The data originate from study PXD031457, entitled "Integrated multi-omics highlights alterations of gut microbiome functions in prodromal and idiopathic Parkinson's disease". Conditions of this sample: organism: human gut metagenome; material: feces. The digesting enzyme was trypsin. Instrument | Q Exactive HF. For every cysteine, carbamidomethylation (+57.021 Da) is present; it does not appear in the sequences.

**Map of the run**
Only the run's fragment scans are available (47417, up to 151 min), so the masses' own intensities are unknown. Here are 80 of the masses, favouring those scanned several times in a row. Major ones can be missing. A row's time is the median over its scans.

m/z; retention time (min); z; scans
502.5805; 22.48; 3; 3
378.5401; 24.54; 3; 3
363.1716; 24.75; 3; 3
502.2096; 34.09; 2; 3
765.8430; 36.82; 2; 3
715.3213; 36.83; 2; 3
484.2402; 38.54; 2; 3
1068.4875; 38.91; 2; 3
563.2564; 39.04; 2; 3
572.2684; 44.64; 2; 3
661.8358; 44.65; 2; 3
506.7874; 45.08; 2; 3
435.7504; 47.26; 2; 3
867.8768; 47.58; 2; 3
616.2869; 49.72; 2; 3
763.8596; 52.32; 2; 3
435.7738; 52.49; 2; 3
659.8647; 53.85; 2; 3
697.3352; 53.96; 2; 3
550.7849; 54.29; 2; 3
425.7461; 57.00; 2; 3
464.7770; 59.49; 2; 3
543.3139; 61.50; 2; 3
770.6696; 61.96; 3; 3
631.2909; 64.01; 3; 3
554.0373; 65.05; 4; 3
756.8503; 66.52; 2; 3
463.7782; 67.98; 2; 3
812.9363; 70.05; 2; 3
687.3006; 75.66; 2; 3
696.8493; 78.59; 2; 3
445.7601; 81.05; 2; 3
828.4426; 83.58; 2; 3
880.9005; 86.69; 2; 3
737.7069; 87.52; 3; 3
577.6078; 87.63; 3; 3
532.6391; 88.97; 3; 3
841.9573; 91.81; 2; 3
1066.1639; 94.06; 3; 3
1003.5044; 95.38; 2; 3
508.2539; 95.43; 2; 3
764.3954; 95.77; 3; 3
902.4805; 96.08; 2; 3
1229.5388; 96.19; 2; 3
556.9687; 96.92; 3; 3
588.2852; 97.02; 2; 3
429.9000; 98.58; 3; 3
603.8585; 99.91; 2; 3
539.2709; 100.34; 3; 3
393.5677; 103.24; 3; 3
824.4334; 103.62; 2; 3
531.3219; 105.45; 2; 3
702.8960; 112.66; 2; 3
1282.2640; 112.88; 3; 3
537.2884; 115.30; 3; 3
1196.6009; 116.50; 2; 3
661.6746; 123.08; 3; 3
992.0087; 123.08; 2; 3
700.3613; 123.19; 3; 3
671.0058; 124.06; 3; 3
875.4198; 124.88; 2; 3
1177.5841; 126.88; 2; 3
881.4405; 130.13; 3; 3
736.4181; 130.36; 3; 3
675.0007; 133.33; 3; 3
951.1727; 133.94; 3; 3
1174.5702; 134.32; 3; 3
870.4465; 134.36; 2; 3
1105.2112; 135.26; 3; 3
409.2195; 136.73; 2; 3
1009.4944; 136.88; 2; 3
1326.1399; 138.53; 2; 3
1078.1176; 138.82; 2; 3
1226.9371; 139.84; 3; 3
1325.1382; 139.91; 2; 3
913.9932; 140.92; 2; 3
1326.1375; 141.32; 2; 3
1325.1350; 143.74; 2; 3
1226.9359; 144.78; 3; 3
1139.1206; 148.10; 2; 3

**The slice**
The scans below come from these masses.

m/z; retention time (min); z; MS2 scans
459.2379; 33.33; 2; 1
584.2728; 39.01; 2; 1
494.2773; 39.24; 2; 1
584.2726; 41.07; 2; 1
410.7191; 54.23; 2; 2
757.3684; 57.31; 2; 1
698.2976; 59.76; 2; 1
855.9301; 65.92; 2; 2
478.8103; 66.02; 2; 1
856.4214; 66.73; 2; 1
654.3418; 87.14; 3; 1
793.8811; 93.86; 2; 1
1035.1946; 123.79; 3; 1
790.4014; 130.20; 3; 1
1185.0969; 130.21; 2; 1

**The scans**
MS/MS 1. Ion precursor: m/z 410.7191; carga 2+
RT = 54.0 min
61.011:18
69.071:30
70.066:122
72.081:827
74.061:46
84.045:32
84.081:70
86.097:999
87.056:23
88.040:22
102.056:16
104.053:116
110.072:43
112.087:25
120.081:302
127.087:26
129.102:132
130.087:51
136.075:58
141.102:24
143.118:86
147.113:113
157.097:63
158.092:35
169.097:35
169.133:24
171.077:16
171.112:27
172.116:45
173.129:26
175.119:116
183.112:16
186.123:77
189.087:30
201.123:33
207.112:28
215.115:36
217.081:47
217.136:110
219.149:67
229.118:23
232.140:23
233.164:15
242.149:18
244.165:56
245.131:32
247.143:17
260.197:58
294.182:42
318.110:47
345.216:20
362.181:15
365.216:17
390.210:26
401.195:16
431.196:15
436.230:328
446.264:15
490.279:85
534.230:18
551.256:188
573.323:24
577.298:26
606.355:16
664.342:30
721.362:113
Peak annotations: immonium V (72.081), immonium L/I (86.097), immonium N (87.056), immonium D (88.040), immonium R-NH3 (112.087), immonium F (120.081), a(2) (129.102), b(2) (157.097), y(1)-NH3 (158.092), y(1) (175.119), LD-CO internal (201.123), LD internal (229.118), y(3) (436.230), y(4)-NH3 (534.230), y(4) (551.256), y(5) (664.342)
Suggested sequence: GVLDNFR
ID confidence: probable

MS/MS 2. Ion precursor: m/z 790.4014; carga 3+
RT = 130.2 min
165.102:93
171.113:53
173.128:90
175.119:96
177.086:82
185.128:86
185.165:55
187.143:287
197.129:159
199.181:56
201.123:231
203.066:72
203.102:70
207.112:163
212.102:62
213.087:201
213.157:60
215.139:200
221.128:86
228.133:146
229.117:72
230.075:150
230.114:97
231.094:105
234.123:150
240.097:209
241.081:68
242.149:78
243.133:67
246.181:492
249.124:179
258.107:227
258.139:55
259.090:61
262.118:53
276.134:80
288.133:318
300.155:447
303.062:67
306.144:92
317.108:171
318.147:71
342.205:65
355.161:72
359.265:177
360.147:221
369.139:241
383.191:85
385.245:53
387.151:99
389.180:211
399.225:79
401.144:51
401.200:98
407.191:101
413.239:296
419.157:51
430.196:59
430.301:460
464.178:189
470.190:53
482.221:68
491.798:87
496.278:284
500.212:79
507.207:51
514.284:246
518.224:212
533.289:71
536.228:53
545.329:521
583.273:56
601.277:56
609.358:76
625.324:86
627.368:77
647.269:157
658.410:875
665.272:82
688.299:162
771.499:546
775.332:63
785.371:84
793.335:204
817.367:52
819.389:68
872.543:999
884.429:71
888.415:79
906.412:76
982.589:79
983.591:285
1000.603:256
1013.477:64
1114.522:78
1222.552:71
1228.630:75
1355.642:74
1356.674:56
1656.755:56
Peak annotations: LS-CO internal (173.128), AI internal (185.128), IV-CO internal (185.165), TL-CO internal (187.143), TL-H2O internal (197.129), LS internal (201.123), SD internal (203.066), QT-H2O internal (212.102), IV internal (213.157), TL internal (215.139), FT-CO internal (221.128), ID internal (229.117), DN internal (230.075), QT internal (230.114), NF-CO internal (234.123), EQ-H2O internal (240.097), EE-H2O internal (241.081), QL internal (242.149), y(2) (246.181), FT internal (249.124), EQ internal (258.107), EE internal (259.090), NF internal (262.118), FQ internal (276.134), b(3)-H2O (288.133), IDA internal (300.155), b(3) (306.144), SDN internal (317.108), LID internal (342.205), y(3) (359.265), EEQ-H2O internal (369.139), EEQ internal (387.151), b(4)-H2O (389.180), DAIV internal (399.225), b(4) (407.191), LIDA internal (413.239), y(4) (430.301), SDNF internal (464.178), y(9)-H2O 2+ (491.798), FTEE internal (507.207), b(5)-H2O (518.224), b(5) (536.228), y(5) (545.329), b(6)-H2O (647.269), y(6) (658.410), b(6) (665.272), y(7) (771.499), b(7)-H2O (775.332), b(7) (793.335), y(8) (872.543), b(8)-H2O (888.415), b(8) (906.412), y(9)-H2O (982.589), y(9) (1000.603)
Suggested sequence: ASFTEEQLSDNFQTLIDAIVK
ID confidence: secure

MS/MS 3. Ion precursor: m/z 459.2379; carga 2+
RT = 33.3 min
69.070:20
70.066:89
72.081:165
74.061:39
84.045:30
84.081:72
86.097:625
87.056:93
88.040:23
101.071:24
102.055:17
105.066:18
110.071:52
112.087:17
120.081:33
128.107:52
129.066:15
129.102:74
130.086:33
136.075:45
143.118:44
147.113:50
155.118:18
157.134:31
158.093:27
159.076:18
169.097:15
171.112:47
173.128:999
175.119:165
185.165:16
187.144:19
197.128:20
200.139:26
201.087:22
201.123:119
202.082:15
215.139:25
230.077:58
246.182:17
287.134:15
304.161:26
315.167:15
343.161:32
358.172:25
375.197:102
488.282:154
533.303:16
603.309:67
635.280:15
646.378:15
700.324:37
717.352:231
Peak annotations: immonium E-H2O (84.045), immonium L/I (86.097), immonium N (87.056), immonium D (88.040), immonium E (102.055), immonium R-NH3 (112.087), y(1)-NH3 (158.093), a(2) (173.128), y(1) (175.119), AE internal (201.087), b(2) (201.123), ND-CO internal (202.082), ND internal (230.077), y(2)-NH3 (287.134), y(2) (304.161), b(3) (315.167), IND internal (343.161), y(3)-NH3 (358.172), y(3) (375.197), y(4) (488.282), y(5) (603.309), y(6)-NH3 (700.324), y(6) (717.352)
Suggested sequence: SINDIAER
ID confidence: secure

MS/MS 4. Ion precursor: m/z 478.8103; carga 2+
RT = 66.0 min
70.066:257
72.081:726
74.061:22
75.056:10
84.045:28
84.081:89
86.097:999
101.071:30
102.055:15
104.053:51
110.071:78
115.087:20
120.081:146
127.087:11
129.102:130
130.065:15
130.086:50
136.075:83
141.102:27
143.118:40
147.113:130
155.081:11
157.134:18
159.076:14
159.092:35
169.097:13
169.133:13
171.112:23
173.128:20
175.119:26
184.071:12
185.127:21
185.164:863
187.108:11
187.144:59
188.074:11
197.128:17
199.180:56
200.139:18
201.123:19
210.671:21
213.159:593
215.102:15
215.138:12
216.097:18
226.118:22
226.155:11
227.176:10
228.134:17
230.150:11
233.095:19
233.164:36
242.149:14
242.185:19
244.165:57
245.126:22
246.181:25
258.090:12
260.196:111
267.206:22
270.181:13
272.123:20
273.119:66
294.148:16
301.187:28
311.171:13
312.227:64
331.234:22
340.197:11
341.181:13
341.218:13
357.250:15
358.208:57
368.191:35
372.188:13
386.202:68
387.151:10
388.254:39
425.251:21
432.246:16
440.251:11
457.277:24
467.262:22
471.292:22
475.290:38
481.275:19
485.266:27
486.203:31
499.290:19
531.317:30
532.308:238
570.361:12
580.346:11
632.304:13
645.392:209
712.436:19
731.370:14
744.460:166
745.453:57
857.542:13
Peak annotations: immonium V (72.081), immonium K-NH3 (84.081), immonium L/I (86.097), y(1)-H2O (129.102), y(1)-NH3 (130.086), LG-CO internal (143.118), y(1) (147.113), AL-CO internal (157.134), LG internal (171.112), AL internal (185.127), a(2) (185.164), b(2) (213.159), SGA internal (216.097), GAL internal (242.149), y(2)-H2O (242.185), y(2) (260.196), VLG internal (270.181), GSGA internal (273.119), b(3) (312.227), y(3) (331.234), y(4) (388.254), y(5)-H2O (457.277), y(5) (475.290), y(6) (532.308), y(7) (645.392), y(8) (744.460), y(9) (857.542)
Suggested sequence: VLVLGSGALK
ID confidence: secure

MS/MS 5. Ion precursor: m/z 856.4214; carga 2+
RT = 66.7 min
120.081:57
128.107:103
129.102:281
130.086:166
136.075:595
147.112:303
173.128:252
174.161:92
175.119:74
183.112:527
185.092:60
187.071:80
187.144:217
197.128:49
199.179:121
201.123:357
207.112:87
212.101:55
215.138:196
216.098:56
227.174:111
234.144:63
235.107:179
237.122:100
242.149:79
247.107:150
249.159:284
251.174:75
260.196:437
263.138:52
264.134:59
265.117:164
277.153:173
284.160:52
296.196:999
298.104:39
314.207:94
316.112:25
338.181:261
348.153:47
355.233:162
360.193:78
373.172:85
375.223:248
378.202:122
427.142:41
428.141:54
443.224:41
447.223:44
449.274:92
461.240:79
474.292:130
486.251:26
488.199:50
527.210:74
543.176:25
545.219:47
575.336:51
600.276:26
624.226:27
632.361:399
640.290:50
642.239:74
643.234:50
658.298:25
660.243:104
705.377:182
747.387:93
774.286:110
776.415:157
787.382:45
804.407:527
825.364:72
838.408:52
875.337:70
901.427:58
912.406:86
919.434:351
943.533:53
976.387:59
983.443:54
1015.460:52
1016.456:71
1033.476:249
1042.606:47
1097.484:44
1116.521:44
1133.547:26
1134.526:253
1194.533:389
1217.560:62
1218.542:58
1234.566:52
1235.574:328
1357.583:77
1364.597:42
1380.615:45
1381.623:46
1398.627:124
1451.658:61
Peak annotations: y(1)-H2O (129.102), y(1)-NH3 (130.086), immonium Y (136.075), y(1) (147.112), a(2) (173.128), b(2)-H2O (183.112), TL-CO internal (187.144), TL-H2O internal (197.128), b(2) (201.123), TL internal (215.138), TN internal (216.098), YT-CO internal (237.122), YT-H2O internal (247.107), LY-CO internal (249.159), y(2) (260.196), YT internal (265.117), LY internal (277.153), b(3)-H2O (296.196), b(3) (314.207), TLY-H2O internal (360.193), DGTV internal (373.172), y(3) (375.223), TLY internal (378.202), y(4) (474.292), y(5) (575.336), y(6) (632.361), y(7) (747.387), y(8)-NH3 (787.382), y(8) (804.407), y(9)-H2O (901.427), y(9) (919.434), y(10)-H2O (1015.460), y(10)-NH3 (1016.456), y(10) (1033.476), y(11)-H2O (1116.521), y(11) (1134.526), y(12)-H2O (1217.560), y(12)-NH3 (1218.542), y(12) (1235.574), y(13)-H2O (1380.615), y(13)-H2O isotope (1381.623), y(13) (1398.627)
Suggested sequence: VTLYTTNN(deam)GDGTVDIK
ID confidence: secure

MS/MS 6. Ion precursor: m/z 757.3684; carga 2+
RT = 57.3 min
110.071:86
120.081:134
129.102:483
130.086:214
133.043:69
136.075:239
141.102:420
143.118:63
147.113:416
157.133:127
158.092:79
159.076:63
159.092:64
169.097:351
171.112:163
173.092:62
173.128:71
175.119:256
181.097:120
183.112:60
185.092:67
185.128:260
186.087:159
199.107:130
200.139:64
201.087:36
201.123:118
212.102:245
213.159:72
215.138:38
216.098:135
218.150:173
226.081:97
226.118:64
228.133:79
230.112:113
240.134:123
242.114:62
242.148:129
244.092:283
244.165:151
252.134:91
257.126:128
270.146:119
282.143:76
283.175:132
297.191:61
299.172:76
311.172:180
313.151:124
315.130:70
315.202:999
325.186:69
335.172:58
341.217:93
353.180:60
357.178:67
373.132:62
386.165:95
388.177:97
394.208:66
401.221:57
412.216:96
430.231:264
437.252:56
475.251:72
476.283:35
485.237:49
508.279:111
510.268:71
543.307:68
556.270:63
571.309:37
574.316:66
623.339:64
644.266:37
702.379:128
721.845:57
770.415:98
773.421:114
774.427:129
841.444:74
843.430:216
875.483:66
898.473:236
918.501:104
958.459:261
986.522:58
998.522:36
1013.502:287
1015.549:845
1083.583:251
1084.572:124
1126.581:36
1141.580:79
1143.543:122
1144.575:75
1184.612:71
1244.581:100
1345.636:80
Peak annotations: nothing assigned
Suggested sequence: unassigned

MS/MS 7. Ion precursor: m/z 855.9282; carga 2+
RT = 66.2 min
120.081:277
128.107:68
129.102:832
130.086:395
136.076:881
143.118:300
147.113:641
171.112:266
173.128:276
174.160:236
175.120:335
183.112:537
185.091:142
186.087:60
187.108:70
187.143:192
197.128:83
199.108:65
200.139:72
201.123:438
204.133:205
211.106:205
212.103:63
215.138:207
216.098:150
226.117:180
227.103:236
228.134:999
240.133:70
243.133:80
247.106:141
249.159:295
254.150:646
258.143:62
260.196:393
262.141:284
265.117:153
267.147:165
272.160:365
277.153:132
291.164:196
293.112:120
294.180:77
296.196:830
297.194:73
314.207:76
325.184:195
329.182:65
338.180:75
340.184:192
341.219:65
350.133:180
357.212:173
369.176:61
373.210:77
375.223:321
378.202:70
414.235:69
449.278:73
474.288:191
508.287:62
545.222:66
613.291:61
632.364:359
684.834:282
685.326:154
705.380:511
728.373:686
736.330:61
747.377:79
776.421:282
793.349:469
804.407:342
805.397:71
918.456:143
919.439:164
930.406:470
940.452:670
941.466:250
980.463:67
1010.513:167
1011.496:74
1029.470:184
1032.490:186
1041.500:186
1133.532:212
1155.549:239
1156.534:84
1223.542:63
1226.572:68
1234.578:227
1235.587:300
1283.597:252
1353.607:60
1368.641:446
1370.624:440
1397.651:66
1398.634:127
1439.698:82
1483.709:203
Compared with scan 5, the neutral mass is about 0.99 Da lighter. Shared peaks include that scan's b(3), y(1), y(2), y(3), y(4), y(6), y(7) and y(8). Shifted by that mass: that scan's y(9) to 918.456, y(10) to 1032.490, y(11) to 1133.532, y(12) to 1234.578, y(13) to 1397.651.
Peak annotations: y(1)-H2O (129.102), y(1)-NH3 (130.086), immonium Y (136.076), y(1) (147.113), a(2) (173.128), b(2)-H2O (183.112), b(2) (201.123), GTV-H2O internal (240.133), GTV internal (258.143), y(2) (260.196), b(3)-H2O (296.196), b(3) (314.207), y(3)-H2O (357.212), y(3) (375.223), TLY internal (378.202), y(4) (474.288), y(6) (632.364), y(7) (747.377), y(8) (804.407), y(9) (918.456), y(10) (1032.490), y(11) (1133.532), y(12) (1234.578), y(12) isotope (1235.587), y(13) (1397.651)
Suggested sequence: VTLYTTNNGDGTVDIK
ID confidence: secure

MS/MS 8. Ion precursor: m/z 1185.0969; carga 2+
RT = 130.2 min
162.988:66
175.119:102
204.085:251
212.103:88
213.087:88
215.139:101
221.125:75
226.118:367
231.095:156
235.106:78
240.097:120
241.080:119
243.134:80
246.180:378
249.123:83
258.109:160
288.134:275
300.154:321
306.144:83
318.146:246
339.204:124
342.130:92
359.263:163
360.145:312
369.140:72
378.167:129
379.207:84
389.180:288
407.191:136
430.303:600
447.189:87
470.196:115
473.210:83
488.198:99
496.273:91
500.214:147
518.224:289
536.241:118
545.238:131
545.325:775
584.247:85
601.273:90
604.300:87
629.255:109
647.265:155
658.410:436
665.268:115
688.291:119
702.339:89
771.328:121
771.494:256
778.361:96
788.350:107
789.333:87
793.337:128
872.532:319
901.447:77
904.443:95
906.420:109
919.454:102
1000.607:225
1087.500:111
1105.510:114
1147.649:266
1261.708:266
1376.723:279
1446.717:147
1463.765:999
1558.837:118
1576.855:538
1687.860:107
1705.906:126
The same neutral mass as scan 2, at another charge and at about the same time. Shared peaks include that scan's y(2), y(3), y(4), y(5), y(6), y(7), y(8) and y(9).
Peak annotations: TE-H2O internal (213.087), TL internal (215.139), TE internal (231.095), SF internal (235.106), EQ-H2O internal (240.097), y(2) (246.180), FT internal (249.123), EQ internal (258.109), b(3)-H2O (288.134), IDA internal (300.154), b(3) (306.144), y(3) (359.263), FTE internal (378.167), b(4)-H2O (389.180), b(4) (407.191), y(4) (430.303), TEEQ internal (488.198), b(5)-H2O (518.224), b(5) (536.241), y(5) (545.325), b(6)-H2O (647.265), y(6) (658.410), b(6) (665.268), y(7) (771.494), b(7) (793.337), y(8) (872.532), b(8) (906.420), y(9) (1000.607), y(11) (1261.708), y(12) (1376.723), y(13) (1463.765), y(14)-H2O (1558.837), y(14) (1576.855), y(15)-NH3 (1687.860)
Suggested sequence: ASFTEEQLSDNFQTLIDAIVK
ID confidence: secure

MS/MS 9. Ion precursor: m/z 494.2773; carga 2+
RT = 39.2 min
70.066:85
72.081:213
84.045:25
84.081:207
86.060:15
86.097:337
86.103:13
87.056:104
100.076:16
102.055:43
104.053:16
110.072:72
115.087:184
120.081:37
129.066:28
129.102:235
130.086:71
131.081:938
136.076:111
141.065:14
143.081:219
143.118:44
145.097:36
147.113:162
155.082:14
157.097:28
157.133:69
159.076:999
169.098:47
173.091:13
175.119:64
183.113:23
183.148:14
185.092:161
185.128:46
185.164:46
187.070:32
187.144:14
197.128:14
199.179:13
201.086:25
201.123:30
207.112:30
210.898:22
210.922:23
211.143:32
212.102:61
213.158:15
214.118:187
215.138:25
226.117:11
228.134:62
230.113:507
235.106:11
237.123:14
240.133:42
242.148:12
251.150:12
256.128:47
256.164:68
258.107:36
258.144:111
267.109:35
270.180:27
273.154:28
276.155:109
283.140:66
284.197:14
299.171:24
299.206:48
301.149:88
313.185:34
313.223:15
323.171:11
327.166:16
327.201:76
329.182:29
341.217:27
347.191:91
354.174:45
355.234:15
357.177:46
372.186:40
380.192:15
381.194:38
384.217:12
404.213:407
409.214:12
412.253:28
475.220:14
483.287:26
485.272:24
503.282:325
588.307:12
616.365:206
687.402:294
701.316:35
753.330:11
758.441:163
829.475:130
Peak annotations: immonium V (72.081), immonium E-H2O (84.045), immonium K-NH3 (84.081), immonium L/I (86.097), immonium E (102.055), AA-CO internal (115.087), GA internal (129.066), y(1)-H2O (129.102), y(1)-NH3 (130.086), a(2) (131.081), b(2)-H2O (141.065), AA internal (143.081), y(1) (147.113), VG internal (157.097), AL-CO internal (157.133), b(2) (159.076), AE-CO internal (173.091), AL internal (185.128), LV-CO internal (185.164), AE internal (201.086), b(3)-H2O (212.102), LV internal (213.158), AAA internal (214.118), VGA internal (228.134), b(3) (230.113), AAL internal (256.164), GAE internal (258.107), y(2)-H2O (258.144), LVG internal (270.180), a(4) (273.154), y(2) (276.155), b(4)-H2O (283.140), ALV internal (284.197), b(4) (301.149), AAAL internal (327.201), y(3)-H2O (329.182), ALVG internal (341.217), y(3) (347.191), b(5)-H2O (354.174), AALV internal (355.234), VGAE internal (357.177), b(5) (372.186), y(4) (404.213), b(6) (485.272), y(5) (503.282), y(6) (616.365), y(7) (687.402), y(8) (758.441), y(9) (829.475)
Suggested sequence: SAAAALVGAEK
ID confidence: secure

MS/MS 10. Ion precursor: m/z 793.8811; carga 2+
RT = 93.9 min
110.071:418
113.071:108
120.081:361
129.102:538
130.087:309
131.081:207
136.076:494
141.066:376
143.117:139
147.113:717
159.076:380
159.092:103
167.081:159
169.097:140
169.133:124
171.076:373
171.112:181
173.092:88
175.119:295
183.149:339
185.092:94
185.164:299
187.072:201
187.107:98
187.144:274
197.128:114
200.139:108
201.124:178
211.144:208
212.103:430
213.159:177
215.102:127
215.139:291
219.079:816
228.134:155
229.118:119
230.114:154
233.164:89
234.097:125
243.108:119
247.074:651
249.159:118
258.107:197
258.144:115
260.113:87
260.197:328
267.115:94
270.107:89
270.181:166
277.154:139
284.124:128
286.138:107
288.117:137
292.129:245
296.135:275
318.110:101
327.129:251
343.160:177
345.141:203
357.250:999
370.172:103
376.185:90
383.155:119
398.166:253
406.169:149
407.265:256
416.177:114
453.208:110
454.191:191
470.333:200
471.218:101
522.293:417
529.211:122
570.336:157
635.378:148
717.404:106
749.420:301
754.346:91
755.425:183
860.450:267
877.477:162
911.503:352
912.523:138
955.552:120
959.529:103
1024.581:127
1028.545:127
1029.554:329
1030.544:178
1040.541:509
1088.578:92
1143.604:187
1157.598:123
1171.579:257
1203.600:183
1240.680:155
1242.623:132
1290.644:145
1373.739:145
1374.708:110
Peak annotations: immonium F (120.081), y(1)-H2O (129.102), y(1)-NH3 (130.087), a(2) (131.081), immonium Y (136.076), b(2)-H2O (141.066), y(1) (147.113), b(2) (159.076), b(3)-H2O (212.103), b(3) (230.114), ADA internal (258.107), y(2) (260.197), TAD-H2O internal (270.107), TAD internal (288.117), DAM internal (318.110), b(4)-H2O (327.129), NID internal (343.160), b(4) (345.141), IDF internal (376.185), b(5)-H2O (398.166), YQN internal (406.169), y(3) (407.265), b(5) (416.177), QNID internal (471.218), y(4) (522.293), b(6)-H2O (529.211), y(5) (635.378), y(6) (749.420), y(7)-NH3 (860.450), y(7) (877.477), y(8) (1040.541), y(9) (1171.579), y(10) (1242.623)
Suggested sequence: GTADAMYQNIDFLK
ID confidence: secure

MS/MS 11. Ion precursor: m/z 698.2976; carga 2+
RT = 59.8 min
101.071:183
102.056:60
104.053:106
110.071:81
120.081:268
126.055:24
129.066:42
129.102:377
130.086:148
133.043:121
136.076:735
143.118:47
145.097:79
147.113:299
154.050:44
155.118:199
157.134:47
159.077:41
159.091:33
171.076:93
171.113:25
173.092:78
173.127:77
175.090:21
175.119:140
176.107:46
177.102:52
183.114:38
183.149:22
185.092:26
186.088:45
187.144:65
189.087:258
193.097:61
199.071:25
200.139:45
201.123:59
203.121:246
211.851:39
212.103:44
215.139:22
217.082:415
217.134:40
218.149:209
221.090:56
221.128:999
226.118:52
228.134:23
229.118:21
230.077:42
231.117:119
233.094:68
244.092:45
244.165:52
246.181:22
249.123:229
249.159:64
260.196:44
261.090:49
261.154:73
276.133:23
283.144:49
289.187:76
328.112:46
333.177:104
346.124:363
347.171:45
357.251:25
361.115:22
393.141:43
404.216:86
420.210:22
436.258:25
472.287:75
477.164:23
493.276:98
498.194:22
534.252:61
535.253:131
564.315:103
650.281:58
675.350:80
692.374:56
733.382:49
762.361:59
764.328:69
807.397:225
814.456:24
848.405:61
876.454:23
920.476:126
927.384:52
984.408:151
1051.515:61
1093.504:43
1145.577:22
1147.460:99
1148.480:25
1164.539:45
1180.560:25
Peak annotations: immonium M (104.053), immonium F (120.081), y(1)-H2O (129.102), y(1)-NH3 (130.086), immonium Y (136.076), y(1) (147.113), y(2)-H2O (200.139), y(2)-NH3 (201.123), y(2) (218.149), a(2) (221.128), b(2) (249.123), y(3) (333.177), NDM internal (361.115), YND internal (393.141), y(4) (404.216), YGYN internal (498.194), y(5) (535.253), y(6) (650.281), y(7) (764.328), y(8) (927.384), y(9) (984.408)
Suggested sequence: TFYGYNDMADAK
ID confidence: secure

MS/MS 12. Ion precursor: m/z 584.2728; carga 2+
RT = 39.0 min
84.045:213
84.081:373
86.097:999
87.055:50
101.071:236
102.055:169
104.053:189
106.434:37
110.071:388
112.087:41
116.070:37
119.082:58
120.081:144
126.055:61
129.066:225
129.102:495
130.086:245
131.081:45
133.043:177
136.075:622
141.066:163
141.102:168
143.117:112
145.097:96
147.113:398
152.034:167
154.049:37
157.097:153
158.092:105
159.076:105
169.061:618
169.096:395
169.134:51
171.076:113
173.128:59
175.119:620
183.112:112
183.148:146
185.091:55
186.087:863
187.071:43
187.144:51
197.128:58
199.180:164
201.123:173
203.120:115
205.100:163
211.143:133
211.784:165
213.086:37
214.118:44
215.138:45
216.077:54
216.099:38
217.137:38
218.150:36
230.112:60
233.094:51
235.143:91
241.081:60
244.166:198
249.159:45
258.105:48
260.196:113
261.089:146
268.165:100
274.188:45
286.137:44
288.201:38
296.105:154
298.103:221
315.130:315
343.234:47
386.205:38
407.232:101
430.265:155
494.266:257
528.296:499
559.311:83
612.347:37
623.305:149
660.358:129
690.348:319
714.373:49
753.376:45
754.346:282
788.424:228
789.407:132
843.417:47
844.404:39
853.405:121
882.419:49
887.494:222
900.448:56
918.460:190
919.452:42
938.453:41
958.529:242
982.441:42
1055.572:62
Peak annotations: immonium E-H2O (84.045), immonium K-NH3 (84.081), immonium L/I (86.097), immonium Q (101.071), immonium E (102.055), immonium M (104.053), y(1)-H2O (129.102), y(1)-NH3 (130.086), y(1) (147.113), a(2) (158.092), b(2)-NH3 (169.061), b(2) (186.087), y(2) (260.196), b(3)-NH3 (298.103), b(3) (315.130), y(3)-CH4SO (343.234), y(3) (407.232), y(4)-CH4SO (430.265), y(4) (494.266), y(5)-CH4SO (559.311), y(5) (623.305), y(6)-CH4SO (690.348), y(6) (754.346), y(7) (853.405), y(8)-CH4SO (918.460)
Suggested sequence: GQEVMESM(ox)LK
ID confidence: secure

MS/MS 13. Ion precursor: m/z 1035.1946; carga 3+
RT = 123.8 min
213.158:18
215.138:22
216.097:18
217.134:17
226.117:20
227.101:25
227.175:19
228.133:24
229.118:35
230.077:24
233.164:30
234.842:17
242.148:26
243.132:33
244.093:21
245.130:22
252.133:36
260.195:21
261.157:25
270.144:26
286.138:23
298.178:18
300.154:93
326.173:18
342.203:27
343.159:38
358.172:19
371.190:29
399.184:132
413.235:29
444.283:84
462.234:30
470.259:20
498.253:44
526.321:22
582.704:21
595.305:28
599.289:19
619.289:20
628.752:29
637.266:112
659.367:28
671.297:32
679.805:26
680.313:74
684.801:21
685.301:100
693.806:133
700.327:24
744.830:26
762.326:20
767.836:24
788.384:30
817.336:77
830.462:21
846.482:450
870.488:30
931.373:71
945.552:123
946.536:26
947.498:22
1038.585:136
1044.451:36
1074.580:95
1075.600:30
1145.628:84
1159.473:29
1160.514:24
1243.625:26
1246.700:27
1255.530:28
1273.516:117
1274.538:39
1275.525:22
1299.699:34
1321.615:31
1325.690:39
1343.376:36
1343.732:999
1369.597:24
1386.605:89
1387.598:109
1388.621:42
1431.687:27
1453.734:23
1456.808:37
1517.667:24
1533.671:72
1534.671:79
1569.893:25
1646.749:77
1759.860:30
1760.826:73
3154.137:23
Peak annotations: TN internal (216.097), LI internal (227.175), NL internal (228.133), LD internal (229.118), DN internal (230.077), LF-CO internal (233.164), PTA-H2O internal (252.133), LF internal (261.157), PTA internal (270.144), AEV internal (300.154), NLD internal (343.159), PTAE internal (399.184), PTAEV internal (498.253), PTAEVP internal (595.305), b(11)-NH3 2+ (628.752), b(11) 2+ (637.266), b(12)-H2O 2+ (684.801), b(12)-NH3 2+ (685.301), b(12) 2+ (693.806), b(7) (817.336), y(7) (846.482), b(8) (931.373), y(8) (945.552), b(9) (1044.451), y(9) (1074.580), y(10) (1145.628), b(10) (1159.473), y(11) (1246.700), b(11)-H2O (1255.530), b(11) (1273.516), y(12) (1343.732), b(12)-NH3 (1369.597), b(12) (1386.605), b(12) isotope (1387.598), y(13) (1456.808), b(13) (1533.671), b(13) isotope (1534.671), y(14) (1569.893), b(14) (1646.749), b(15) (1759.860)
Suggested sequence: EGQMYHANLDNLFLIPTAEVPVTNIFR isolated at M+1
ID confidence: secure

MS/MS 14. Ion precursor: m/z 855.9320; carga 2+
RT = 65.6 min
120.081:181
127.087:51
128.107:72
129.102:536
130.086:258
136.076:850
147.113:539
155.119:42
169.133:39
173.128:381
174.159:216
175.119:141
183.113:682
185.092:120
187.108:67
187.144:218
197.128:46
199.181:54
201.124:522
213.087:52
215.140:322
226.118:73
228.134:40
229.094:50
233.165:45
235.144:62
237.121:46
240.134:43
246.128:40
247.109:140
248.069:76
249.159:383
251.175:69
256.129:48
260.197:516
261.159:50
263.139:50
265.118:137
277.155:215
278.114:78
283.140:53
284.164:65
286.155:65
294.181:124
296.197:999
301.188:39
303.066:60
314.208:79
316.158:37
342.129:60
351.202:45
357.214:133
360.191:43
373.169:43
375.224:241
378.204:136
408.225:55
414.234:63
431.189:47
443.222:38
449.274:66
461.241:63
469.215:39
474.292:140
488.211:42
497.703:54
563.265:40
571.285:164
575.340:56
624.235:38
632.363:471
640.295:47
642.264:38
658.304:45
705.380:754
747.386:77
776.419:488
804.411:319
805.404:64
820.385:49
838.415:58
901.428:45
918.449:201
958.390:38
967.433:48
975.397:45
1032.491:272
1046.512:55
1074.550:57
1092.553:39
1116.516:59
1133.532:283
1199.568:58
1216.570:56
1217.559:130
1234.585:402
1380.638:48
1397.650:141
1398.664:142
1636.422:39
The same precursor as scan 7. The peaks in common include that scan's y(6), y(7), y(8), y(9), y(10), y(11), y(12) and y(13).
Peak annotations: y(1)-H2O (129.102), y(1)-NH3 (130.086), immonium Y (136.076), y(1) (147.113), a(2) (173.128), b(2)-H2O (183.113), TL-CO internal (187.144), TL-H2O internal (197.128), b(2) (201.124), TL internal (215.140), NN internal (229.094), YT-CO internal (237.121), YT-H2O internal (247.109), LY-CO internal (249.159), y(2) (260.197), YT internal (265.118), LY internal (277.155), b(3)-H2O (296.197), b(3) (314.208), y(3)-H2O (357.214), TLY-H2O internal (360.191), DGTV internal (373.169), y(3) (375.224), TLY internal (378.204), TTNN internal (431.189), y(4) (474.292), y(5) (575.340), y(6) (632.363), y(7) (747.386), y(8) (804.411), y(9)-NH3 (901.428), y(9) (918.449), y(10) (1032.491), y(11)-NH3 (1116.516), y(11) (1133.532), y(12)-H2O (1216.570), y(12)-NH3 (1217.559), y(12) (1234.585), y(13)-NH3 (1380.638), y(13) (1397.650), y(13) isotope (1398.664)
Suggested sequence: VTLYTTNNGDGTVDIK
ID confidence: secure

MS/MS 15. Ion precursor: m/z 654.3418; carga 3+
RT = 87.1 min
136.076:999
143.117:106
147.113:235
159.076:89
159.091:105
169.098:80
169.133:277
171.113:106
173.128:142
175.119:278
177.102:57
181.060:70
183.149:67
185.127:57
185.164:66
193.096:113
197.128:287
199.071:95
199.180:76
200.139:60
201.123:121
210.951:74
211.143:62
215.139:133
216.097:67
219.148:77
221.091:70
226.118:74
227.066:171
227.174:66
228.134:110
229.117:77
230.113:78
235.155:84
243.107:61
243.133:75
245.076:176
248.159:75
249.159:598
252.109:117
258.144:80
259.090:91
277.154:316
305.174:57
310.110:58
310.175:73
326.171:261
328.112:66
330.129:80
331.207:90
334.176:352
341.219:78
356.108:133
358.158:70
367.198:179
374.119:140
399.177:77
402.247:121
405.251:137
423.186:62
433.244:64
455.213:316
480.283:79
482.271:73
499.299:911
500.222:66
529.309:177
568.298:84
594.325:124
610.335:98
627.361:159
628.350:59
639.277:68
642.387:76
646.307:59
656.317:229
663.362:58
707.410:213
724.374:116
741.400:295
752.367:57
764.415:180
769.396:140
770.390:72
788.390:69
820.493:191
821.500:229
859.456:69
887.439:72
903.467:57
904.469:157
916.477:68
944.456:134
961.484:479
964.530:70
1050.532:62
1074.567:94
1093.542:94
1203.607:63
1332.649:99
Peak annotations: immonium Y (136.076), y(1) (175.119), PAG internal (226.118), AGV internal (228.134), a(2) (249.159), b(2) (277.154), PVE internal (326.171), y(3) (331.207), b(3) (334.176), VEE internal (358.158), y(4) (402.247), a(4) (405.251), b(4) (433.244), PVEE internal (455.213), y(5)-NH3 (482.271), y(5) (499.299), PVEEI internal (568.298), y(6)-NH3 (610.335), y(6) (627.361), y(7)-NH3 (724.374), y(7) (741.400), a(8) (859.456), b(8) (887.439), y(8) (904.469), y(9)-NH3 (944.456), y(9) (961.484), y(10) (1074.567), y(11) (1203.607), y(12) (1332.649)
Suggested sequence: YIGVPVEEIGYNQPAGVR
ID confidence: secure
Another precursor seems to contribute: EDEIILNIGYK [z=2] - y(1) (147.113), b(2) (245.076), y(2) (310.175), y(3) (367.198), b(3) (374.119), y(4) (480.283), y(5) (594.325), y(6) (707.410), y(7) (820.493)

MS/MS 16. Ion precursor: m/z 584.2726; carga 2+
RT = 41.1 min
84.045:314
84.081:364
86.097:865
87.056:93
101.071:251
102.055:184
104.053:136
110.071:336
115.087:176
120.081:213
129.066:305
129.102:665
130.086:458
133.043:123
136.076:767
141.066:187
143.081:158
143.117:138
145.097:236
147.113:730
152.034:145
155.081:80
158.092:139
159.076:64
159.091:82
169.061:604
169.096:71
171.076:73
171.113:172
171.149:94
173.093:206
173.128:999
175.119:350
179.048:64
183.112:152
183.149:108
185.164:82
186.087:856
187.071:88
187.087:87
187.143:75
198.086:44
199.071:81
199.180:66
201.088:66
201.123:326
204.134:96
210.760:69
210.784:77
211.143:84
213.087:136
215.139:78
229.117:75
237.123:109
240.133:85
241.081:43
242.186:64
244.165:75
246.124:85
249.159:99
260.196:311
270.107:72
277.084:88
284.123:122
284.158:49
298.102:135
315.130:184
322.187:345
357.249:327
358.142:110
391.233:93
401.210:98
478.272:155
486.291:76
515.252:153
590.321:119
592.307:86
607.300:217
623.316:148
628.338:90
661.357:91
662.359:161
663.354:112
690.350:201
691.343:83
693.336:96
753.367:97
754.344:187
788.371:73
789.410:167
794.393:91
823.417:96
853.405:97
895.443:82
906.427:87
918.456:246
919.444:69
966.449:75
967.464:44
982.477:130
Same precursor as scan 12, but 2 min later. A modification may sit on another residue here, which would move the fragments between the two sites. Shared peaks include scan 12's b(2), b(3), y(1), y(2), y(6) and y(7).
Peak annotations: immonium E-H2O (84.045), immonium K-NH3 (84.081), immonium L/I (86.097), immonium Q (101.071), immonium E (102.055), immonium M (104.053), y(1)-H2O (129.102), y(1)-NH3 (130.086), y(1) (147.113), a(2) (158.092), b(2)-NH3 (169.061), b(2) (186.087), y(2)-H2O (242.186), y(2) (260.196), b(3)-NH3 (298.102), b(3) (315.130), y(3) (391.233), y(4) (478.272), y(5) (607.300), y(6)-CH4SO (690.350), y(6) (754.344), y(7)-CH4SO (789.410), y(7) (853.405), y(8)-CH4SO (918.456), y(8) (982.477)
Suggested sequence: GQEVM(ox)ESMLK
ID confidence: secure

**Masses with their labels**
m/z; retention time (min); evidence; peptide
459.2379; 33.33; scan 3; SINDIAER
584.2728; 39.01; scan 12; GQEVMESM(ox)LK
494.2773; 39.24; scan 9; SAAAALVGAEK
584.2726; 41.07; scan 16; GQEVM(ox)ESMLK
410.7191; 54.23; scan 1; GVLDNFR
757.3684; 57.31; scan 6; unknown
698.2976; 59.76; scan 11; TFYGYNDMADAK
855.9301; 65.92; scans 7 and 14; VTLYTTNNGDGTVDIK
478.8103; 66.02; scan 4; VLVLGSGALK
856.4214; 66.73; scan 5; VTLYTTNN(deam)GDGTVDIK
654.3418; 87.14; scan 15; YIGVPVEEIGYNQPAGVR
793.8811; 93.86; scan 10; GTADAMYQNIDFLK
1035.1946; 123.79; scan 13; EGQMYHANLDNLFLIPTAEVPVTNIFR isolated at M+1
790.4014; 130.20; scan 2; ASFTEEQLSDNFQTLIDAIVK
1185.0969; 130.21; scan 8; ASFTEEQLSDNFQTLIDAIVK